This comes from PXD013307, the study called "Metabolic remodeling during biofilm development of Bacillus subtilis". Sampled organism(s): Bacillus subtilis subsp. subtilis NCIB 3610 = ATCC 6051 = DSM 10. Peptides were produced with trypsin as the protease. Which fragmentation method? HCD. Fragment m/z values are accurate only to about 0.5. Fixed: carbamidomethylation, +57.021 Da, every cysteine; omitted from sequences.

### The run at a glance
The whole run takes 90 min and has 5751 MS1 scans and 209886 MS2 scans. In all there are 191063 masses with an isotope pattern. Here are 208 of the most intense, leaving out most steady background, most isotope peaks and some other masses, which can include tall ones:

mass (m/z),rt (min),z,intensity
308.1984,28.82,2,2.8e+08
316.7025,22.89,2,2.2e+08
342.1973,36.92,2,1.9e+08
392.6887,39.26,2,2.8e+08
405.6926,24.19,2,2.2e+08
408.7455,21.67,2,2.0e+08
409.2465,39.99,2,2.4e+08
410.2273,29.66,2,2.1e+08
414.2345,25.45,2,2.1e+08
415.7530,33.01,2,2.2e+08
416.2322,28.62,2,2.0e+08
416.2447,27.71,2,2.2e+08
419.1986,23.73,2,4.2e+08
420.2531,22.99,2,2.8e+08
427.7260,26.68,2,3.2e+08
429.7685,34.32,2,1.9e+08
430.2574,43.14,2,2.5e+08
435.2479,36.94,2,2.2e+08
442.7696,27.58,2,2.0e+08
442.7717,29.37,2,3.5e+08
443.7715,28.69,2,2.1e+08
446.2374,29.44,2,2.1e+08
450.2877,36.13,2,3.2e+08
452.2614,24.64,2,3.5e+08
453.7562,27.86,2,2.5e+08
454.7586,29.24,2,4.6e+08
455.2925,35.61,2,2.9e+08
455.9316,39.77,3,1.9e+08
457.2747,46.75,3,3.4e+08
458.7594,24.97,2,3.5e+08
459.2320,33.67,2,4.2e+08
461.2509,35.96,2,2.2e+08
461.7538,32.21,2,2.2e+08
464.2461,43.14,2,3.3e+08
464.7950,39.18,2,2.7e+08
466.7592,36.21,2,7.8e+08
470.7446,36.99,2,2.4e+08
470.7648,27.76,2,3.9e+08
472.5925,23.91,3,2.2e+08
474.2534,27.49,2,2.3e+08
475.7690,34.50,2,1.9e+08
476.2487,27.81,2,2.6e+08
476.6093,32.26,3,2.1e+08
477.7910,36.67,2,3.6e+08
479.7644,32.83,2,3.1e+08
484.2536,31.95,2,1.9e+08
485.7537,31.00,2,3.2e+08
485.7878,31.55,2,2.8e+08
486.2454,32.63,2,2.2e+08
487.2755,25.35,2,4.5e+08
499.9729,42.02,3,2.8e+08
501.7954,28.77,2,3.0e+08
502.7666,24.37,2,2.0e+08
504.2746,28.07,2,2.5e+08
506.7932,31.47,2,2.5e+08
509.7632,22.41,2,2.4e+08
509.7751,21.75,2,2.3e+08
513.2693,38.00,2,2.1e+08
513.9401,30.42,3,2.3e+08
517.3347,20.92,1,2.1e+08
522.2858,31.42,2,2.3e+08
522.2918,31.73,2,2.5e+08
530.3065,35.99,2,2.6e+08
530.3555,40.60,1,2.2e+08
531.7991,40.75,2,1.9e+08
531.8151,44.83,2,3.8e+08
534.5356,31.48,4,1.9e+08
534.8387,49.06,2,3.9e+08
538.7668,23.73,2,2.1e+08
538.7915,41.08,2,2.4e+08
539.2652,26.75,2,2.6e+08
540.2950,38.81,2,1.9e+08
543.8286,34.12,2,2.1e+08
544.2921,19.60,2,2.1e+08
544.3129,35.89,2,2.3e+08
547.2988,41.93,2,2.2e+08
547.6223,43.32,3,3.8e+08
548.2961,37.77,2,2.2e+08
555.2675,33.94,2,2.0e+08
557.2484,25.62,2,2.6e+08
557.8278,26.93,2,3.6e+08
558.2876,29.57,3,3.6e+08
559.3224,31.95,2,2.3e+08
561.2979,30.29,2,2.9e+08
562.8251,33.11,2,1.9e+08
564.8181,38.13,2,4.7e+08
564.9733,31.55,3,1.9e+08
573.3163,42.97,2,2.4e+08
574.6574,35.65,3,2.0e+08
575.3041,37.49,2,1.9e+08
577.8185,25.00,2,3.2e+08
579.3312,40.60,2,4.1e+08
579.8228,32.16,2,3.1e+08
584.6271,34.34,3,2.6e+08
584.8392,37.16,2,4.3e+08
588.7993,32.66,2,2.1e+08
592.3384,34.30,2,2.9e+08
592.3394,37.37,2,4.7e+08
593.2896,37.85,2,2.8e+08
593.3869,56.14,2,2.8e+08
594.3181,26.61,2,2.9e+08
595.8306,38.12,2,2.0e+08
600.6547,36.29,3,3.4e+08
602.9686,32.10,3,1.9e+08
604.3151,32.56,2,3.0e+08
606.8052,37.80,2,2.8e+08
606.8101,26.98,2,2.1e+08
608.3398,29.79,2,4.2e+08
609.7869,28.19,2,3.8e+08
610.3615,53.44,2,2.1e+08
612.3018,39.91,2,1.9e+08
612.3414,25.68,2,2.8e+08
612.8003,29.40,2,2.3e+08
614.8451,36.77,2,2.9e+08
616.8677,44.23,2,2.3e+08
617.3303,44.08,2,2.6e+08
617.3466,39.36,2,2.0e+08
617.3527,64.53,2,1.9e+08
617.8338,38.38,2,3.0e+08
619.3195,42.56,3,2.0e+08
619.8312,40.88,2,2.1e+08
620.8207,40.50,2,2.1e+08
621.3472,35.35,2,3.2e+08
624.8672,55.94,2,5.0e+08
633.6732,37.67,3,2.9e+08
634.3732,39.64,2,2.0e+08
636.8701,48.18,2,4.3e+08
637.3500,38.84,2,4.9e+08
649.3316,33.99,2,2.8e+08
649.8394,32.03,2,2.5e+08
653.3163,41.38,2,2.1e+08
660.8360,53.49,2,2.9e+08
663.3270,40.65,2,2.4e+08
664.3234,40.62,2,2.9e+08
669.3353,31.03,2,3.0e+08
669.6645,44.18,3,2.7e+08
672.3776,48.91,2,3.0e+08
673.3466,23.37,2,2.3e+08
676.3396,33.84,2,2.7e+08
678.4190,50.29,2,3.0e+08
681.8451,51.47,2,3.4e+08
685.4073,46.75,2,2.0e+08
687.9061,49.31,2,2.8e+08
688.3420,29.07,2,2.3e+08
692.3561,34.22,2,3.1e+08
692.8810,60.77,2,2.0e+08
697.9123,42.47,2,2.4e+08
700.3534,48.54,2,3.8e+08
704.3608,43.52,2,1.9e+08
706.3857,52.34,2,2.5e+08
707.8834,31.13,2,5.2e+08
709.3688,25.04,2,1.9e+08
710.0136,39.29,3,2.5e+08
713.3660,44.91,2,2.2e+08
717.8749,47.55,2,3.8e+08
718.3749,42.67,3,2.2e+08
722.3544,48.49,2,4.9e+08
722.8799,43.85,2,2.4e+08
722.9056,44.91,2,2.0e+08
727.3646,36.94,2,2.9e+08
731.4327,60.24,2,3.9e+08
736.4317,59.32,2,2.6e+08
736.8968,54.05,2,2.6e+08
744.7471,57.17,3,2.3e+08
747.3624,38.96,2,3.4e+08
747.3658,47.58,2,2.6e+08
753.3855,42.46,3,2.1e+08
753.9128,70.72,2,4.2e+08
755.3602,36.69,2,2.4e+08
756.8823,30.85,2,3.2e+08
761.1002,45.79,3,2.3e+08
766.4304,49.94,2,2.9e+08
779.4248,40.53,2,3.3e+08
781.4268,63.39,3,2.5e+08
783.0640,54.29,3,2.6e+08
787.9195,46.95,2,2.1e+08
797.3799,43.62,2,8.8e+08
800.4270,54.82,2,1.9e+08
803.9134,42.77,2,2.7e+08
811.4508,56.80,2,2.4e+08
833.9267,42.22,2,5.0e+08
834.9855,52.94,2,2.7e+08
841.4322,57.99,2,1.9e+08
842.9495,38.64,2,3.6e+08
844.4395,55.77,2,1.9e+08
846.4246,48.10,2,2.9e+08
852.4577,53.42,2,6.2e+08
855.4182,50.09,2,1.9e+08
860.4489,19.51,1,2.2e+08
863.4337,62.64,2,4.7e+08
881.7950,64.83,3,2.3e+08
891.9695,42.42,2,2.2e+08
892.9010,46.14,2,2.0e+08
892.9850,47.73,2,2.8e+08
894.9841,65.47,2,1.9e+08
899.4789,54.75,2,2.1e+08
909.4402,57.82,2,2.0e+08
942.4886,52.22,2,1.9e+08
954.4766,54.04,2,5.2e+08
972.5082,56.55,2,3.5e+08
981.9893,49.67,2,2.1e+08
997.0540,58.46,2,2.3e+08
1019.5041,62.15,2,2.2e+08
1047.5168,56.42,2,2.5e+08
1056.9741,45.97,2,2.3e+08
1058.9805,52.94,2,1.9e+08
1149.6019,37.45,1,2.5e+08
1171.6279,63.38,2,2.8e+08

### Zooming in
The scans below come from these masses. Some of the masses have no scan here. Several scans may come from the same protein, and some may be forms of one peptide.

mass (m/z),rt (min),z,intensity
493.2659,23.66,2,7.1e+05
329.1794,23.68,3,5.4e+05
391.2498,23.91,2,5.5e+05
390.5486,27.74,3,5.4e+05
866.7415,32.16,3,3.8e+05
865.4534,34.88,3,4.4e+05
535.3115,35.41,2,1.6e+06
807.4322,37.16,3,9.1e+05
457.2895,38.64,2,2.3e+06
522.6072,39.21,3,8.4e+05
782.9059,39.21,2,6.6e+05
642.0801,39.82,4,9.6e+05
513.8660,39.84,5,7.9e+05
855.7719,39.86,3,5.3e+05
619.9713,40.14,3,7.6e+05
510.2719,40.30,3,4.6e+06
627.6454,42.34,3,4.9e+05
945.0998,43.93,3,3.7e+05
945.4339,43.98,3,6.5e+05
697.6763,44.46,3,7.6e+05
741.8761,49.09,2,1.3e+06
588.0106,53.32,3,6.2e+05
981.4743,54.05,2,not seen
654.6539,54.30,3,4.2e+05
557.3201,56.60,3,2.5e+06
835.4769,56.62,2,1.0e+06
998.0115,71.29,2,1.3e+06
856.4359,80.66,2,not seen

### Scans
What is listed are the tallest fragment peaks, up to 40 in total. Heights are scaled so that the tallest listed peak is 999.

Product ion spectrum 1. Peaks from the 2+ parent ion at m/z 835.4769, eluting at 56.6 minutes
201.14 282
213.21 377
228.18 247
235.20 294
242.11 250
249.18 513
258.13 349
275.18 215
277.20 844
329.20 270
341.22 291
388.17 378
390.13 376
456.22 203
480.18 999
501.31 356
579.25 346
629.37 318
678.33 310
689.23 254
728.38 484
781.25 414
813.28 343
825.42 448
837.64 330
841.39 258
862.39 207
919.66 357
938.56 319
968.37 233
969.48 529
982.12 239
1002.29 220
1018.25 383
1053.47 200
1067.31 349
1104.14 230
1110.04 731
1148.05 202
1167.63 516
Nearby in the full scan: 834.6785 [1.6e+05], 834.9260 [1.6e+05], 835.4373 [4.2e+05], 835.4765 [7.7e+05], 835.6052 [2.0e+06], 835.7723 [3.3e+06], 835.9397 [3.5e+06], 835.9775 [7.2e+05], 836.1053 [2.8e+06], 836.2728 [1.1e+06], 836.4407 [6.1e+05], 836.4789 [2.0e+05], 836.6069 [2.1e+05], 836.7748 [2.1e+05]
Fragment matches:
480.18,y4
579.25,y5 +V
678.33,y6 +V
825.42,y7 +F
938.56,y8 +L
1053.47,y9 +D
1167.63,y10 +N
277.20,b2 +IY
390.13,b3 +I
228.18,y2-H2O
249.18,a2
Leading candidate: IYILNDLFVVPHAR (confidence 99%)
From: Uncharacterized N-acetyltransferase YhfO (yhfO, O07614)

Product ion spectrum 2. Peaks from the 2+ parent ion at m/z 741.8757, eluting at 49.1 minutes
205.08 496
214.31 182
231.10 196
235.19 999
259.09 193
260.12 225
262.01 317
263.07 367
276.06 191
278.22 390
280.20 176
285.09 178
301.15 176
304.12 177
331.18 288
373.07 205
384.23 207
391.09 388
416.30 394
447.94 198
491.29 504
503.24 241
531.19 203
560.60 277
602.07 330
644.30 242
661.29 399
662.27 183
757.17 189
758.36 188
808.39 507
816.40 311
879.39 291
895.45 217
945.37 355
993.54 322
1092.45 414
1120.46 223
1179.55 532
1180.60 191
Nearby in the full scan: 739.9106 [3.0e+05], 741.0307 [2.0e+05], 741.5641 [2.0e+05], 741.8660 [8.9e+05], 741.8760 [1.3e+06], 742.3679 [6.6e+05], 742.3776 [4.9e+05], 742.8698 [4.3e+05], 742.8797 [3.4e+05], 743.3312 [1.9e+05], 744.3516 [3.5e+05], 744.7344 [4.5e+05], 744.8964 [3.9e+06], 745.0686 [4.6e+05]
Fragment matches:
278.22,y2 +MK
491.29,y4 +NV
661.29,y6 +GI
808.39,y7 +F
993.54,y9 +NA
1179.55,y11 +GE
205.08,b2 +FG
304.12,b3 +V
260.12,y2-H2O
644.30,y6-NH3
276.06,a3
879.39,b9 or y8
662.27,y6 isotope
1180.60,y11 isotope
Leading candidate: FGVGENAFGINVMK (confidence 99%)
From: Chemotaxis protein CheV (cheV, P37599)

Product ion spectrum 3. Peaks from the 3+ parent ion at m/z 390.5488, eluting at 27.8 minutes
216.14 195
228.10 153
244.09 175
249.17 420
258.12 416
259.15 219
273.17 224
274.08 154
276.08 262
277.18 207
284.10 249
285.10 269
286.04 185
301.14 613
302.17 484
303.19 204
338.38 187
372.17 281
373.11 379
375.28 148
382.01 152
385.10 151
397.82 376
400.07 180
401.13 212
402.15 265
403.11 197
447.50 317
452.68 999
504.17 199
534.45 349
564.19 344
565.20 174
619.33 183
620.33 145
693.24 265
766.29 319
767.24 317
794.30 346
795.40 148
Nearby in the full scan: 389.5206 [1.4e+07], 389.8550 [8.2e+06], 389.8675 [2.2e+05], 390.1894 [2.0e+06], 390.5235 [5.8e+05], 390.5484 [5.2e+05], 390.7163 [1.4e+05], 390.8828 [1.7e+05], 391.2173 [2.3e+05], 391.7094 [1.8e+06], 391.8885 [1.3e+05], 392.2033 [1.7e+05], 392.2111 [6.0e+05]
Fragment matches:
564.19,y4
693.24,y5 +E
794.30,y6 +T
397.82,y6++
447.50,y7++ +V
504.17,y8++ +I
285.10,y2-H2O
249.17,a2
795.40,y6 isotope
Leading candidate: YIVTEFNKR (confidence 99%)
From: Chemotaxis protein CheV (cheV, P37599)

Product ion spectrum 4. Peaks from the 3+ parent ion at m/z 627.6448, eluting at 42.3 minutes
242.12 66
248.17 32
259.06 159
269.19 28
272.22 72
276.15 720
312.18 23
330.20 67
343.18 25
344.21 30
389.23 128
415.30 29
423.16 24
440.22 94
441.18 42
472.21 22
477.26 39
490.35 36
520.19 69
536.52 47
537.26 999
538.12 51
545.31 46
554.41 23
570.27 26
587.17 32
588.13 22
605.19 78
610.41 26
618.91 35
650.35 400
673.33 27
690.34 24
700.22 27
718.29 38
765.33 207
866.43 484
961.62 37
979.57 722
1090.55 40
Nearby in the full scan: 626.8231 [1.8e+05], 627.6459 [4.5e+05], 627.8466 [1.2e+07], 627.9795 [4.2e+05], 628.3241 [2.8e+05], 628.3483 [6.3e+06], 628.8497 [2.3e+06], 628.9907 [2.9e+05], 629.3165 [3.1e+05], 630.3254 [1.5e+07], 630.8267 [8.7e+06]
Fragment matches:
423.16,y3 +YLK
650.35,y5 +NL
242.12,b3 +SGP
389.23,b4 +F
Leading candidate: SGPFFHDVSQENLYLK (confidence 90%)
From: Sporulation protein cse15 (cse15, O31700)

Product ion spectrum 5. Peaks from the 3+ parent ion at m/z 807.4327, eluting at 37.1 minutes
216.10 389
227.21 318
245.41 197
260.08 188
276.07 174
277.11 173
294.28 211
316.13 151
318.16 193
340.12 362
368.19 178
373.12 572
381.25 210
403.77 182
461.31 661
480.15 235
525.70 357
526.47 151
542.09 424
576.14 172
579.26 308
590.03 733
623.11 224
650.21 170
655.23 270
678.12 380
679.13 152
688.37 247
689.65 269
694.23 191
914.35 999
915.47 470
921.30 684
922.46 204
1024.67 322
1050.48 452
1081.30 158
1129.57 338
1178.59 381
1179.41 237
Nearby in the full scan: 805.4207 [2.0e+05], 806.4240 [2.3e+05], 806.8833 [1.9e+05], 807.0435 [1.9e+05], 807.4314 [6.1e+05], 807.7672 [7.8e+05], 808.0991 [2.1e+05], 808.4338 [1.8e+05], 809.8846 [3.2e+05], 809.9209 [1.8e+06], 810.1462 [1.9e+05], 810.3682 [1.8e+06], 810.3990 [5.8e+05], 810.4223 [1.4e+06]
Fragment matches:
260.08,y2 +IK
373.12,y3 +L
688.37,y6 +ISD
914.35,y8 +PE
1129.57,y10 +SK
294.28,b2 +HR
480.15,b4 +GE
579.26,b5 +V
678.12,b6 +V
340.12,b6++
368.19,b7++ +G
403.77,b8++ +A
461.31,b9++ +D
1050.48,b10 +E
525.70,b10++
1178.59,b11 +Q
590.03,b11++
689.65,b13++ +IS
1024.67,b19++
1081.30,b20++ +L
276.07,b2-H2O
650.21,a6
921.30,b9 or y17++
679.13,b6 isotope
915.47,y8 isotope
1179.41,b11 isotope
Leading candidate: HRGEVVGADEQISKPEISDLIK (confidence 99%)
From: Chemotaxis protein CheV (cheV, P37599)

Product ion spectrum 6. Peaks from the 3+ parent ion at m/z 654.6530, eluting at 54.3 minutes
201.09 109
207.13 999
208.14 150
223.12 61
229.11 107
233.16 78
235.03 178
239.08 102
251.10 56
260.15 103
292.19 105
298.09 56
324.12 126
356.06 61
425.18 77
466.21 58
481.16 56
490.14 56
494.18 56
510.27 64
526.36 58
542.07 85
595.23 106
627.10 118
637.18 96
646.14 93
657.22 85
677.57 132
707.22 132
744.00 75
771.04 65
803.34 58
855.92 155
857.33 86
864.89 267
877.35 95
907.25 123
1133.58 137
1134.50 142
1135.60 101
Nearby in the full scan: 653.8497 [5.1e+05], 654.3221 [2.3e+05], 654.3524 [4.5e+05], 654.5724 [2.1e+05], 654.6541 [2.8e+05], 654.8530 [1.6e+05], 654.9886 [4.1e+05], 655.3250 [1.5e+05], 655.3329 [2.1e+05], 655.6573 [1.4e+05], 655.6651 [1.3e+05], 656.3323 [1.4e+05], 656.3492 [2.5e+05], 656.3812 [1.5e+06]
Fragment matches:
260.15,y2 +LK
510.27,y4 +SY
657.22,y5 +F
907.25,y7 +SY
1133.58,y9 +PE
864.89,y14++
235.03,b2 +SF
292.19,b3 +G
803.34,y6-NH3
207.13,a2
Leading candidate: SFGLWHTPESYFSYLK (confidence 90%)
From: tRNA(Met) cytidine acetate ligase (tmcAL, O34513)

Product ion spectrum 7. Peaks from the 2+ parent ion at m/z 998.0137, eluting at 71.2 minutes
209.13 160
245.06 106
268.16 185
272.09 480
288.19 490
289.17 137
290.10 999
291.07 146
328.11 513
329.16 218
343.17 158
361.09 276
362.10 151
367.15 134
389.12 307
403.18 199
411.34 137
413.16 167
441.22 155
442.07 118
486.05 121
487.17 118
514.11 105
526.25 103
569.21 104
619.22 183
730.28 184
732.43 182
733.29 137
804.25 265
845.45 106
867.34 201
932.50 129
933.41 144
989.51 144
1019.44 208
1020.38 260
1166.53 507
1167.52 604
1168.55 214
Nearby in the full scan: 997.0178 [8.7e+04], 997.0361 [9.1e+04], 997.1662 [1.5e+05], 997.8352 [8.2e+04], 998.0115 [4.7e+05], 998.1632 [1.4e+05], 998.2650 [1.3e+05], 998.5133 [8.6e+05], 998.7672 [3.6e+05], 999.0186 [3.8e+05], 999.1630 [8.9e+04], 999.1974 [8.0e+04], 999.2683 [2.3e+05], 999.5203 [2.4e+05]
Fragment matches:
288.19,y2 +LR
403.18,y3 +D
619.22,y5 +TD
732.43,y6 +I
845.45,y7 +L
932.50,y8 +S
1019.44,y9 +S
1166.53,y10 +F
290.10,b3 +SSD
389.12,b4 +V
486.05,b5 +P
272.09,b3-H2O
361.09,a4
Leading candidate: SSDVPVMIFSSLITDDLR (confidence 99%)
From: Chemotaxis protein CheV (cheV, P37599)

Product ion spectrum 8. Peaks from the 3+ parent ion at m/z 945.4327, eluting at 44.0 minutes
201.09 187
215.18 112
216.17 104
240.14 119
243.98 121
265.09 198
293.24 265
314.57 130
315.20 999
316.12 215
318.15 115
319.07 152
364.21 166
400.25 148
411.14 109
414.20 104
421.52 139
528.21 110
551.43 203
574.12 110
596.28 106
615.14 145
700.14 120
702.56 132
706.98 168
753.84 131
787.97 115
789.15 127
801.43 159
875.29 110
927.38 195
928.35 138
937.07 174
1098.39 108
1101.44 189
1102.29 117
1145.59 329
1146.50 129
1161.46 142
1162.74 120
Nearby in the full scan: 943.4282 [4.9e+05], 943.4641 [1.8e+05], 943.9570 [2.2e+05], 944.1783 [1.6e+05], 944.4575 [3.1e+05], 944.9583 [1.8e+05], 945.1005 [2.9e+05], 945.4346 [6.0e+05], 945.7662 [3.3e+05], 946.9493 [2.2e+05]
Fragment matches:
315.20,y3 +PAK
414.20,y4 +V
528.21,y5 +N
801.43,y7 +CL
1101.44,y9 +HY
551.43,y9++
753.84,y13++
875.29,y15++ +ED
201.09,b2 +SL
364.21,b3 +Y
1102.29,y9 isotope
Leading candidate: SLYEQNGYEEDTGFVHYCLNVPAK with an M+1 precursor (confidence 80%); alternatively SLYEQN[Deamidated]GYEEDTGFVHYCLNVPAK (confidence 10%)
The extra dalton could be deamidation or an isotope peak.
From: Uncharacterized N-acetyltransferase YhfO (yhfO, O07614)

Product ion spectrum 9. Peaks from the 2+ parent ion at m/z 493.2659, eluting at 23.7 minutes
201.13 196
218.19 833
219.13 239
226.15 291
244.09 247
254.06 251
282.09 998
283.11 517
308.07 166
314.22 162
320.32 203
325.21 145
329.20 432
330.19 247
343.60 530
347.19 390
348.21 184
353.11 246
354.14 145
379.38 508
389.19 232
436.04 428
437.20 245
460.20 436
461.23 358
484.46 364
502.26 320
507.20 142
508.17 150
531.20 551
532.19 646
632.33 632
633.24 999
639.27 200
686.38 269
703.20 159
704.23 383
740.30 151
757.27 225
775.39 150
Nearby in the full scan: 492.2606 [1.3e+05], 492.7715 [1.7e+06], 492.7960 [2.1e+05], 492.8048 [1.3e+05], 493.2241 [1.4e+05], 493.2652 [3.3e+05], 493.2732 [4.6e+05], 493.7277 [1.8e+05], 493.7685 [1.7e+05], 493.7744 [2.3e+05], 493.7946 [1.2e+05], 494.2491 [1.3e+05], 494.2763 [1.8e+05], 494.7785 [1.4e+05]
Fragment matches:
389.19,y3 +LTR
502.26,y4 +I
639.27,y5 +H
320.32,y5++
740.30,y6 +T
347.19,b3 +MNT
329.20,b3-H2O
218.19,a2
484.46,precursor-H2O++
Leading candidate: MNTHILTR (confidence 90%)
From: tRNA(Met) cytidine acetate ligase (tmcAL, O34513)

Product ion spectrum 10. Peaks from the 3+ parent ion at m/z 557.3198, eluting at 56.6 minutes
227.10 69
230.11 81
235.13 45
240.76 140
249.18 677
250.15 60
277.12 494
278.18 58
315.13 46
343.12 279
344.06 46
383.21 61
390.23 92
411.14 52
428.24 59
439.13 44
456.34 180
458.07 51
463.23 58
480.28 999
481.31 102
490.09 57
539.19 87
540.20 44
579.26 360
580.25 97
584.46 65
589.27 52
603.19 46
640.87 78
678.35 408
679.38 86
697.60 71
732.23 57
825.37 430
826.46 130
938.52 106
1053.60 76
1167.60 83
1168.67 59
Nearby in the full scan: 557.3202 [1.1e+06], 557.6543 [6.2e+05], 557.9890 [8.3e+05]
The same neutral mass as scan 1, in a different charge state and at about the same time. Recurring here: that scan's b3, y4, y5, y6, y7, y8, y9 and y10.
Fragment matches:
383.21,y3 +HAR
480.28,y4 +P
240.76,y4++
579.26,y5 +V
678.35,y6 +V
825.37,y7 +F
938.52,y8 +L
1053.60,y9 +D
1167.60,y10 +N
584.46,y10++
640.87,y11++ +L
697.60,y12++ +I
277.12,b2 +IY
390.23,b3 +I
732.23,b6 +LND
463.23,y4-NH3
249.18,a2
481.31,y4 isotope
580.25,y5 isotope
679.38,y6 isotope
826.46,y7 isotope
1168.67,y10 isotope
Leading candidate: IYILNDLFVVPHAR (confidence 99%)
From: Uncharacterized N-acetyltransferase YhfO (yhfO, O07614)

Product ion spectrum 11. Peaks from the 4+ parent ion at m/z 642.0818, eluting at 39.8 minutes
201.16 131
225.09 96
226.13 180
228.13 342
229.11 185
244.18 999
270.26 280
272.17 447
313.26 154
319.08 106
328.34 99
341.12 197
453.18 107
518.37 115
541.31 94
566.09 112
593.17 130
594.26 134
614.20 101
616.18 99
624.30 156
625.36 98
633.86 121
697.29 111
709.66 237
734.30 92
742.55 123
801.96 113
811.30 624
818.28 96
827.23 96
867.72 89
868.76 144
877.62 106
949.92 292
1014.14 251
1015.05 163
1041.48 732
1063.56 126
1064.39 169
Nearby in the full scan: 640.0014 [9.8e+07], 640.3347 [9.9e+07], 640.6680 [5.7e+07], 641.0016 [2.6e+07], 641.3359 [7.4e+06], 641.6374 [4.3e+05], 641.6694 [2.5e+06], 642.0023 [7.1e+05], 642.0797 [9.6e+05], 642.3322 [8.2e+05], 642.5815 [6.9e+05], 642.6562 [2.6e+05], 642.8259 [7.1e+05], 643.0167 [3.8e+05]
Fragment matches:
319.08,y3 +TAK
518.37,y5 +AQ
328.34,y6++ +H
811.30,y14++
541.31,y14+++
867.72,y15++ +N
949.92,y16++ +Y
1014.14,y17++ +E
1063.56,y18++ +V
709.66,y18+++
742.55,y19+++ +V
228.13,b3 +AVG
341.12,b4 +L
201.16,y2-NH3
313.26,a4
818.28,y7 or b15++
Leading candidate: AVGLVVEYNPFHNGHLYHAQTAK (confidence 99%)
From: tRNA(Met) cytidine acetate ligase (tmcAL, O34513)

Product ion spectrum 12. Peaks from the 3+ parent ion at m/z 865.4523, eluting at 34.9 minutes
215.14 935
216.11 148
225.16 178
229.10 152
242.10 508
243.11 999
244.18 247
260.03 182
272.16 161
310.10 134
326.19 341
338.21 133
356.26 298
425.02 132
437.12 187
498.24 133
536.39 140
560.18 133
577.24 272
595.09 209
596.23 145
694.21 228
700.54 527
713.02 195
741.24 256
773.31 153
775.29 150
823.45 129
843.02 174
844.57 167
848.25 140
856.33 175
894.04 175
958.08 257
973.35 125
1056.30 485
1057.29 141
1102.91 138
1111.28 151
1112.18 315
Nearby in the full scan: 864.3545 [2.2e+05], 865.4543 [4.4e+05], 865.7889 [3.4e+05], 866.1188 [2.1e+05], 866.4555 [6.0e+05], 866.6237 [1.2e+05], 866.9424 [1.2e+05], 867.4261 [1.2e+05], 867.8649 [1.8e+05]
Fragment matches:
260.03,y2 +IK
577.24,y5 +EGM
700.54,y12++
958.08,y17++
1056.30,y19++ +PV
243.11,b2 +EI
356.26,b3 +I
1102.91,b20++
242.10,y2-H2O
560.18,y5-NH3
338.21,b3-H2O
215.14,a2
Leading candidate: EIIQPVEVTSVPHSHQHVEGMIK (confidence 90%)
From: Chemotaxis protein CheV (cheV, P37599)

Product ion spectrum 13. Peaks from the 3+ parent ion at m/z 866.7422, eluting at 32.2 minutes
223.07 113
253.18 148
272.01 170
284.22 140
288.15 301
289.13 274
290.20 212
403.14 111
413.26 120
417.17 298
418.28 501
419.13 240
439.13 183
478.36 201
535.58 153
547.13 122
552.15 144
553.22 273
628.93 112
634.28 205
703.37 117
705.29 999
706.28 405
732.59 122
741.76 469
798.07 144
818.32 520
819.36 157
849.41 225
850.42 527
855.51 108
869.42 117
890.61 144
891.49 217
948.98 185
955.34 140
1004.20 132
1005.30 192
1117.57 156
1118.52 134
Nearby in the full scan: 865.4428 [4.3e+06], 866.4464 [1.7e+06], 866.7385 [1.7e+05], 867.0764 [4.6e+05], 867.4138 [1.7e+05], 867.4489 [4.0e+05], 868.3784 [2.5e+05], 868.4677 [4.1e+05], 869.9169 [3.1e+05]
Fragment matches:
547.13,y5
634.28,y6 +S
705.29,y7 +A
955.34,y9 +HI
478.36,y9++
741.76,y14++
798.07,y15++ +L
855.51,y16++ +D
403.14,b4
703.37,b6 +YH
818.32,b7 +D
1004.20,b9 +AD
1117.57,b10 +L
288.15,y2 or b3
706.28,y7 isotope
819.36,b7 isotope
1118.52,b10 isotope
Leading candidate: ISSDYHDADLPEGENHIASATSIR (confidence 99%)
From: tRNA(Met) cytidine acetate ligase (tmcAL, O34513)

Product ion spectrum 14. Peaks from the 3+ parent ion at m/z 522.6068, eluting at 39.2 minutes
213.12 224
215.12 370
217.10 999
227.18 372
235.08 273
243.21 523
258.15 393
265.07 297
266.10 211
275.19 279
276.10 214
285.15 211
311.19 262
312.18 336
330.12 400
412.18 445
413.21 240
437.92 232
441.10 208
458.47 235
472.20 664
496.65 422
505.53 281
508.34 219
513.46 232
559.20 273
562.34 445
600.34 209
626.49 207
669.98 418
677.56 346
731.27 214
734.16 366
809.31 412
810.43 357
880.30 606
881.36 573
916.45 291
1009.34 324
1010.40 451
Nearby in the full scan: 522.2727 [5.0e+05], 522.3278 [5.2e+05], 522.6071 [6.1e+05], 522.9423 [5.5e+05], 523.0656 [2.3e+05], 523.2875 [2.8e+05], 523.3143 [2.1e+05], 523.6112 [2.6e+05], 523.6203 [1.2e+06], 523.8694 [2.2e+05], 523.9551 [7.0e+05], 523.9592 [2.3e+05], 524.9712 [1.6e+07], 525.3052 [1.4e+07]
Fragment matches:
275.19,y2 +QK
412.18,y3 +H
559.20,y4 +F
809.31,y6 +SY
880.30,y7 +A
1009.34,y8 +E
505.53,y8++
626.49,y10++ +EL
669.98,y11++ +S
227.18,b2 +LI
441.10,y7++ or y11-H2O+++
Leading candidate: LISELEASYFHQK with an M+1 precursor (confidence 99%)
From: Sporulation protein cse15 (cse15, O31700)

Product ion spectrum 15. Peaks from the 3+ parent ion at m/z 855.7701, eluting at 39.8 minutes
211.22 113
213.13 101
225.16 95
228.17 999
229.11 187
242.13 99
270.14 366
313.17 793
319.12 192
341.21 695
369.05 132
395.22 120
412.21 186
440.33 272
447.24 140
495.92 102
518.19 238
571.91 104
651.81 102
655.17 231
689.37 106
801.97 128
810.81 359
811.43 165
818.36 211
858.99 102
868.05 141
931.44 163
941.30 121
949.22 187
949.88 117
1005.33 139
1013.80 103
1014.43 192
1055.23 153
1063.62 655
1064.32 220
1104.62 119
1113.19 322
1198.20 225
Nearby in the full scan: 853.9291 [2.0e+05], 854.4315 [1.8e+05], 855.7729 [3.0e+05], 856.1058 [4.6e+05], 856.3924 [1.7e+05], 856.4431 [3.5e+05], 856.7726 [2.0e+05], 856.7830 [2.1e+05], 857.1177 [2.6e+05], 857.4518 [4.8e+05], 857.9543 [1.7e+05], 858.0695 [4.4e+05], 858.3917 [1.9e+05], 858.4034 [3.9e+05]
The same neutral mass as scan 11, in a different charge state and at about the same time. The peaks in common include scan 11's b3, b4, y3, y5, y14++, y15++, y17++ and y18++.
Fragment matches:
319.12,y3 +TAK
447.24,y4 +Q
518.19,y5 +A
818.36,y7 +YH
931.44,y8 +L
810.81,y14++
868.05,y15++ +N
949.22,y16++ +Y
1013.80,y17++ +E
1063.62,y18++ +V
1113.19,y19++ +V
1198.20,y21++ +GL
228.17,b3 +AVG
341.21,b4 +L
440.33,b5 +V
270.14,b6++ +V
801.97,y14-H2O++
858.99,y15-H2O++
313.17,a4
412.21,a5
Leading candidate: AVGLVVEYNPFHNGHLYHAQTAK (confidence 99%)
From: tRNA(Met) cytidine acetate ligase (tmcAL, O34513)

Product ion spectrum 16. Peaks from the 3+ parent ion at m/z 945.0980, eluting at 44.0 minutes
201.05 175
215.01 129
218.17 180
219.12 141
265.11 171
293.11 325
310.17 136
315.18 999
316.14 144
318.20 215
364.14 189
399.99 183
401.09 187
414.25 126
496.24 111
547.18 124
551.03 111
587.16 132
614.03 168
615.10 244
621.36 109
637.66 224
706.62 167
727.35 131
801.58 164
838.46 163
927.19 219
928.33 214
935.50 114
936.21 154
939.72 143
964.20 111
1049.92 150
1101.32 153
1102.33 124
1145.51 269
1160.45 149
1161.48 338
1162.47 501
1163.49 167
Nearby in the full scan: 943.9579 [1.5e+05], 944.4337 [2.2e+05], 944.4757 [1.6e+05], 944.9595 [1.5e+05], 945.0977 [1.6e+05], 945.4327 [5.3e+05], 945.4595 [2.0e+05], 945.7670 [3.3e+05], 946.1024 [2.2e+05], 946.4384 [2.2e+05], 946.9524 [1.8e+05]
Fragment matches:
218.17,y2 +AK
315.18,y3 +P
414.25,y4 +V
1049.92,y18++
201.05,b2 +SL
364.14,b3 +Y
935.50,b16++
1162.47,y20-H2O++ or y20-NH3++
Leading candidate: SLYEQNGYEEDTGFVHYCLNVPAK (confidence 99%)
From: Uncharacterized N-acetyltransferase YhfO (yhfO, O07614)

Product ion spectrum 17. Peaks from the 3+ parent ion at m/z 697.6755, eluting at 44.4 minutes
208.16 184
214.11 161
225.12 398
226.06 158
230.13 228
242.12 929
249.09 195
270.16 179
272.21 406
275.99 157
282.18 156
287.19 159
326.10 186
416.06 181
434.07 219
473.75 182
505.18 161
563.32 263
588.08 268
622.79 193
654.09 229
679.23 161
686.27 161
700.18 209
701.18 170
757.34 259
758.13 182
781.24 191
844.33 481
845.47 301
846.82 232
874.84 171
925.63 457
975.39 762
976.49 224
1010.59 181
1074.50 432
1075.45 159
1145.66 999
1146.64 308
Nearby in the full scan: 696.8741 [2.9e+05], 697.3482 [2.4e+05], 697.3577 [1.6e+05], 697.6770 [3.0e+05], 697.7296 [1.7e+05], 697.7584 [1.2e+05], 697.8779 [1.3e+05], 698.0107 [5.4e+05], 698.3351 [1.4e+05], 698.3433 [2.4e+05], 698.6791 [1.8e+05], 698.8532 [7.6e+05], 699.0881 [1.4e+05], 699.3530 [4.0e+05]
Fragment matches:
416.06,y3 +LQR
563.32,y4 +F
282.18,y4++
757.34,y6 +GH
844.33,y7 +S
975.39,y8 +M
1074.50,y9 +V
1145.66,y10 +A
622.79,y11++ +V
846.82,y15++
874.84,y16++ +G
925.63,y17++ +T
242.12,b2 +LQ
473.75,b9++
225.12,b2-NH3
326.10,b3-NH3
214.11,a2
845.47,y7 isotope
976.49,y8 isotope
1075.45,y9 isotope
1146.64,y10 isotope
Leading candidate: LQTGCDTAVAVMSGHFLQR (confidence 99%)
From: tRNA(Met) cytidine acetate ligase (tmcAL, O34513)

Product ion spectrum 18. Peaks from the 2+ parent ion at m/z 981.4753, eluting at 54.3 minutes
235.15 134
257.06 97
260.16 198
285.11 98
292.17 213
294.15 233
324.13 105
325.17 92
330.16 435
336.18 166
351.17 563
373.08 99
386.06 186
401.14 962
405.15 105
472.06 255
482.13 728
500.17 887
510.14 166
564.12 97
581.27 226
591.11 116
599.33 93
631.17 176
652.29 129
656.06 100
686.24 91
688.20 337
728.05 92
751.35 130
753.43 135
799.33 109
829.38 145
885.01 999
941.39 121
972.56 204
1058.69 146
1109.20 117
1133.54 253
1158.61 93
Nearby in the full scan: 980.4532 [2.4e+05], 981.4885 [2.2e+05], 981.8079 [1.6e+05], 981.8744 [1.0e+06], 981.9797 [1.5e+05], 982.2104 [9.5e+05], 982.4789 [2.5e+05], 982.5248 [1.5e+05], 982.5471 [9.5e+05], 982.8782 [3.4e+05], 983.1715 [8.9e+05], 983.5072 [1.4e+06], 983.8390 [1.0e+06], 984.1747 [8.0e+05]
The same neutral mass as scan 6, in a different charge state and at about the same time. Recurring here: that scan's b2, b3, y2, y4 and y9.
Fragment matches:
260.16,y2 +LK
510.14,y4 +SY
1133.54,y9
686.24,y11++ +HT
235.15,b2 +SF
292.17,b3 +G
405.15,b4 +L
829.38,b7 +WHT
972.56,precursor-H2O++
Leading candidate: SFGLWHTPESYFSYLK (confidence 90%)
From: tRNA(Met) cytidine acetate ligase (tmcAL, O34513)

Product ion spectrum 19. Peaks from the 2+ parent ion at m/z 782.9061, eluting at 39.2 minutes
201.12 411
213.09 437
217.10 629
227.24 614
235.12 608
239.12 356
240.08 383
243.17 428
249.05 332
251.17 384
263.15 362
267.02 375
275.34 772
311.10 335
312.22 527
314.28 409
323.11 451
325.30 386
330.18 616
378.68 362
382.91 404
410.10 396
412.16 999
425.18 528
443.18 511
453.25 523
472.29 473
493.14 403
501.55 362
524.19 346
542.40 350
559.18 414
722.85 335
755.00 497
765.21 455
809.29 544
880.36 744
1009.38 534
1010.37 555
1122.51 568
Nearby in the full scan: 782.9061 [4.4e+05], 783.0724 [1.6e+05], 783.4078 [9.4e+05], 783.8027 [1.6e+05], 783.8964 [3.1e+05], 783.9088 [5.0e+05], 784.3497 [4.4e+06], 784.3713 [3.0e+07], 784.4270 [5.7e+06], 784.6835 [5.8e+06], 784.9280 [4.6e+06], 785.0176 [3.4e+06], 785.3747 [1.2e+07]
Fragment matches:
412.16,y3 +HQK
559.18,y4 +F
809.29,y6 +SY
880.36,y7 +A
1009.38,y8 +E
1122.51,y9 +L
227.24,b2 +LI
314.28,b3 +S
443.18,b4 +E
425.18,b4-H2O
Leading candidate: LISELEASYFHQK (confidence 99%)
From: Sporulation protein cse15 (cse15, O31700)

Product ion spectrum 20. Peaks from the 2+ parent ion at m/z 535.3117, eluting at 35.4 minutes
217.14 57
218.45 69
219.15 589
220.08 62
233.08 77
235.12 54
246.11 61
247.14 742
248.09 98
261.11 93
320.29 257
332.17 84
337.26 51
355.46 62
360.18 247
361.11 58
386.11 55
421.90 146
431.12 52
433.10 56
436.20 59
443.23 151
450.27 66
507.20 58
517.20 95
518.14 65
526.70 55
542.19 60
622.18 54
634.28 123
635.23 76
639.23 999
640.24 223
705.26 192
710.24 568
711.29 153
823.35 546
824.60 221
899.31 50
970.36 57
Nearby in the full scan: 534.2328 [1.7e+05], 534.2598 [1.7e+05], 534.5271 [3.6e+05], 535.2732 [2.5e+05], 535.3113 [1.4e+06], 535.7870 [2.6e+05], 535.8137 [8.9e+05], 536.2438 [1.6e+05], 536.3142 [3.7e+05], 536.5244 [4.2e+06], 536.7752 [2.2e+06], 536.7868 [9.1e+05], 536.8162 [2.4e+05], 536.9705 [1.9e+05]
Fragment matches:
386.11,y4
443.23,y5 +G
542.19,y6 +V
639.23,y7 +P
320.29,y7++
710.24,y8 +A
823.35,y9 +I
970.36,y10 +F
247.14,b2 +VF
360.18,b3 +I
431.12,b4 +A
622.18,y7-NH3
219.15,a2
332.17,a3
361.11,b3 isotope
640.24,y7 isotope
711.29,y8 isotope
Leading candidate: VFIAPVGGGPR (confidence 99%)
From: Uncharacterized protein YodI (yodI, O34654)

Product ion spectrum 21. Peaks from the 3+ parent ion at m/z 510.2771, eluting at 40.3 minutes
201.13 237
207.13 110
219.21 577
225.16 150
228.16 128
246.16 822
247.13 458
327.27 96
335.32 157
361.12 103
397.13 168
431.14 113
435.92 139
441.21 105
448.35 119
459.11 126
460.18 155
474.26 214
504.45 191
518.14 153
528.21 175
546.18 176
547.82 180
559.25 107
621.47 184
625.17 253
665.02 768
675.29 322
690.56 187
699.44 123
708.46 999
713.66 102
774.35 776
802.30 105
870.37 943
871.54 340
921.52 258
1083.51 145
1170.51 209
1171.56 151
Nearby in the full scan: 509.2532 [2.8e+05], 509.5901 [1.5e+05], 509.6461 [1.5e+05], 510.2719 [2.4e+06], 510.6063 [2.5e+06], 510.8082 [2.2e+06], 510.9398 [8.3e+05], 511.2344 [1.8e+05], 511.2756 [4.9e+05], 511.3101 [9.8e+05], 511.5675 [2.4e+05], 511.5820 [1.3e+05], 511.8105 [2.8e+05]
Fragment matches:
246.16,y2 +VK
361.12,y3 +D
474.26,y4 +L
870.37,y8
435.92,y8++
547.82,y10++ +SH
621.47,y11++ +F
665.02,y12++ +S
708.46,y13++ +S
201.13,b2 +LS
528.21,b10++
228.16,y2-H2O
699.44,y13-H2O++
871.54,y8 isotope
Leading candidate: LSSFSHPALDLDVK (confidence 90%)
From: tRNA(Met) cytidine acetate ligase (tmcAL, O34513)

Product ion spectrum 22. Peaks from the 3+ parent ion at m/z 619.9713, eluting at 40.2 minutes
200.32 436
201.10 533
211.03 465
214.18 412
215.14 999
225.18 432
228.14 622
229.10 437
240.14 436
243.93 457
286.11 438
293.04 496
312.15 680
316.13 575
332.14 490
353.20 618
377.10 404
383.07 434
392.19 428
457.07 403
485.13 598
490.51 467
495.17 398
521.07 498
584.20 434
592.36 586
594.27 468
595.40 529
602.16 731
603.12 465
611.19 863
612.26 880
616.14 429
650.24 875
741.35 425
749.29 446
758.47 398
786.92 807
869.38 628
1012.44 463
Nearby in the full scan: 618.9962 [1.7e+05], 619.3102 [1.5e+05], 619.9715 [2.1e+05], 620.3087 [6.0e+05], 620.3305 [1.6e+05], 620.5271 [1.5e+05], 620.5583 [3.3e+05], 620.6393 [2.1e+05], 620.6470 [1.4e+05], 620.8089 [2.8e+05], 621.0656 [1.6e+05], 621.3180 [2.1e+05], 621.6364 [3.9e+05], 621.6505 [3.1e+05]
Fragment matches:
312.15,y2 +HR
611.19,y5 +GLE
869.38,y7 +EE
485.13,y8++ +V
495.17,b8++
215.14,a2
Leading candidate: ELQQVYEVEEGLEHR (confidence 70%)
From: tRNA(Met) cytidine acetate ligase (tmcAL, O34513), if the peptide is right

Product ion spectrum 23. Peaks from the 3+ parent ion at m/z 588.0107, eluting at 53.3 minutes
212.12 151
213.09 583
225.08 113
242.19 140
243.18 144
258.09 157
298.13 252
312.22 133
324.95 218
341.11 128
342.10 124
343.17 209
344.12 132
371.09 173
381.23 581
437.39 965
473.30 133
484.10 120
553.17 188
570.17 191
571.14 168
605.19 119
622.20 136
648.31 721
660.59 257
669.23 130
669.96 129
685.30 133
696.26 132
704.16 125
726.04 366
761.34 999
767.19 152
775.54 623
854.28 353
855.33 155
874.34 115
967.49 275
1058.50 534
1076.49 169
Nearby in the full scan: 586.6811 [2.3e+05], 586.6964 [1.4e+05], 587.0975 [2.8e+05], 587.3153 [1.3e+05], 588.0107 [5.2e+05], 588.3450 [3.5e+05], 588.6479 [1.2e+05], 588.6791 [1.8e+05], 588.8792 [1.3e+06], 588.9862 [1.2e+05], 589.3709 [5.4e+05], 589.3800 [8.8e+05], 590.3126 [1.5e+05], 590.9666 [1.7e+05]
Fragment matches:
696.26,y5
767.19,y6 +A
854.28,y7 +S
967.49,y8 +L
484.10,y8++
605.19,y10++ +EL
669.23,y11++ +Q
726.04,y12++ +L
775.54,y13++ +V
213.09,b2 +IV
312.22,b3 +V
553.17,b5 +LQ
855.33,y7 isotope
Leading candidate: IVVLQELLSAETYKR (confidence 99%)
From: Sporulation protein cse15 (cse15, O31700)

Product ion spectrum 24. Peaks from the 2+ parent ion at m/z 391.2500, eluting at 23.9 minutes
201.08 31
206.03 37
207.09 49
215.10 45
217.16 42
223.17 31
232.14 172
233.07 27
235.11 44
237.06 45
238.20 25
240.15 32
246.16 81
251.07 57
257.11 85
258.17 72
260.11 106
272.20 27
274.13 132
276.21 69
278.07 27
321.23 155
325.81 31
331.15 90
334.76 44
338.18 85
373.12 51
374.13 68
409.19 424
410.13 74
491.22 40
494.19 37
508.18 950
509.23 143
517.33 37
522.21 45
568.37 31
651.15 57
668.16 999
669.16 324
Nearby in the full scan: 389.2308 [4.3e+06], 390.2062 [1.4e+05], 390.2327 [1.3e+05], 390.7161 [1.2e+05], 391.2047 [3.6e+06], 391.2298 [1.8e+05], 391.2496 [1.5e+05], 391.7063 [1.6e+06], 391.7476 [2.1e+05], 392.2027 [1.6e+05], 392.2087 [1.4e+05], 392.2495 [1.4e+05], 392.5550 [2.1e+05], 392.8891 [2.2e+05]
Fragment matches: no ion series assigned
Leading candidate: unidentified

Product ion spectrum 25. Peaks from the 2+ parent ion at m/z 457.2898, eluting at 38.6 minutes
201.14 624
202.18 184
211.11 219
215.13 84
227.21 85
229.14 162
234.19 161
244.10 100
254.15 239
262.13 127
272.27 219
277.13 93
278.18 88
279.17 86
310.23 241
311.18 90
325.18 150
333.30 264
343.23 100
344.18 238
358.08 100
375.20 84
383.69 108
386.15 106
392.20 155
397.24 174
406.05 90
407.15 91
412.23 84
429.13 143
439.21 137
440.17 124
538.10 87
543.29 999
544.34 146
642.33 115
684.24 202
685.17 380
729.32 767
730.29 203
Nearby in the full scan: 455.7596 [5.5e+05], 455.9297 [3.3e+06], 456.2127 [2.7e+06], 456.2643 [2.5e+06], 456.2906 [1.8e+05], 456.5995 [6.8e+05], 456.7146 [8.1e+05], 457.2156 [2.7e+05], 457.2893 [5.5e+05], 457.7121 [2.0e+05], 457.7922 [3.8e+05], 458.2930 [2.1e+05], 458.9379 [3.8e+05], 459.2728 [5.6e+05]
Fragment matches:
234.19,y2 +SK
333.30,y3 +V
543.29,y5 +PL
642.33,y6 +V
729.32,y7 +S
254.15,b3-H2O
244.10,a3
272.27,b3 or y5++
544.34,y5 isotope
730.29,y7 isotope
Leading candidate: ALSVPLVSK (confidence 99%)
From: tRNA(Met) cytidine acetate ligase (tmcAL, O34513)

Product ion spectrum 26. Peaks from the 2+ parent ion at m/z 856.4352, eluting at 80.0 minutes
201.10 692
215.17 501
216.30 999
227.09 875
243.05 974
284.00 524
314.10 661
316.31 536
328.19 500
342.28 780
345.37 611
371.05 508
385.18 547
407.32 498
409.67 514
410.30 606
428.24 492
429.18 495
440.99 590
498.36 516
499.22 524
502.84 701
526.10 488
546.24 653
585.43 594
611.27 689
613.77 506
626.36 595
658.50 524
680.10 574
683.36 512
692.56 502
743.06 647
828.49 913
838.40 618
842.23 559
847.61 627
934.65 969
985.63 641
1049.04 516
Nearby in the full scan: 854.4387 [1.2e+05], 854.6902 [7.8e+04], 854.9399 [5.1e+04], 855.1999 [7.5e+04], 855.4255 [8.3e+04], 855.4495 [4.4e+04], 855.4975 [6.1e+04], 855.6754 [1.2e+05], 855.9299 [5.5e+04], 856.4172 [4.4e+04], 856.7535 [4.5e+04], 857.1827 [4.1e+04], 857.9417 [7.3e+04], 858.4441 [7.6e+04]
Fragment matches: no ion series assigned
Leading candidate: unidentified

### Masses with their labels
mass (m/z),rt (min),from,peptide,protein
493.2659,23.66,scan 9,MNTHILTR,tmcAL
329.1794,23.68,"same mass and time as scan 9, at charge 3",MNTHILTR,tmcAL
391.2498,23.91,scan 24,unassigned,-
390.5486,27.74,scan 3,YIVTEFNKR,cheV
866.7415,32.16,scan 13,ISSDYHDADLPEGENHIASATSIR,tmcAL
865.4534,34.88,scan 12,EIIQPVEVTSVPHSHQHVEGMIK,cheV
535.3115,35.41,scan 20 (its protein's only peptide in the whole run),VFIAPVGGGPR,yodI (rests on one peptide)
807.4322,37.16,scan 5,HRGEVVGADEQISKPEISDLIK,cheV
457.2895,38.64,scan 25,ALSVPLVSK,tmcAL
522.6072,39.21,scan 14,LISELEASYFHQK with an M+1 precursor,cse15
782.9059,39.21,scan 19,LISELEASYFHQK,cse15
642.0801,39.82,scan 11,AVGLVVEYNPFHNGHLYHAQTAK,tmcAL
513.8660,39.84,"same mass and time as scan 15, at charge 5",AVGLVVEYNPFHNGHLYHAQTAK,tmcAL
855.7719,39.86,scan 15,AVGLVVEYNPFHNGHLYHAQTAK,tmcAL
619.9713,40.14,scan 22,ELQQVYEVEEGLEHR (uncertain),"tmcAL, if the peptide is right"
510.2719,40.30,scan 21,LSSFSHPALDLDVK,tmcAL
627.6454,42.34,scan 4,SGPFFHDVSQENLYLK,cse15
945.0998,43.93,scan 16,SLYEQNGYEEDTGFVHYCLNVPAK,yhfO
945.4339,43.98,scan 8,SLYEQNGYEEDTGFVHYCLNVPAK with an M+1 precursor (uncertain),yhfO
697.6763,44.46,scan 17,LQTGCDTAVAVMSGHFLQR,tmcAL
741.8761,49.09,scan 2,FGVGENAFGINVMK,cheV
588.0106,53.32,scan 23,IVVLQELLSAETYKR,cse15
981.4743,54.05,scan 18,SFGLWHTPESYFSYLK,tmcAL
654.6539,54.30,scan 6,SFGLWHTPESYFSYLK,tmcAL
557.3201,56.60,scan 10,IYILNDLFVVPHAR,yhfO
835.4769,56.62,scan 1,IYILNDLFVVPHAR,yhfO
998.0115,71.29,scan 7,SSDVPVMIFSSLITDDLR,cheV
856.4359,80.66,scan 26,unassigned,-

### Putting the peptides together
- Scans 1, 8, 10 and 16: 2 peptides of Uncharacterized N-acetyltransferase YhfO (yhfO, O07614). These scans cover residues 76-89 and 126-149 of its 149 residues.
- Scans 2, 3, 5, 7 and 12: 5 peptides of Chemotaxis protein CheV (cheV, P37599). These scans cover residues 22-35, 38-60, 87-95 and 256-295 of its 303 residues.
- Scans 4, 14, 19 and 23: 3 peptides of Sporulation protein cse15 (cse15, O31700). These scans cover residues 4-19, 28-40 and 90-104 of its 321 residues.
- Scans 6, 9, 11, 13, 15, 17, 18, 21 and 25: 7 peptides of tRNA(Met) cytidine acetate ligase (tmcAL, O34513). These scans cover residues 3-44, 188-211, 240-255, 310-317 and 354-376 of its 415 residues. Scan 22 may belong here too.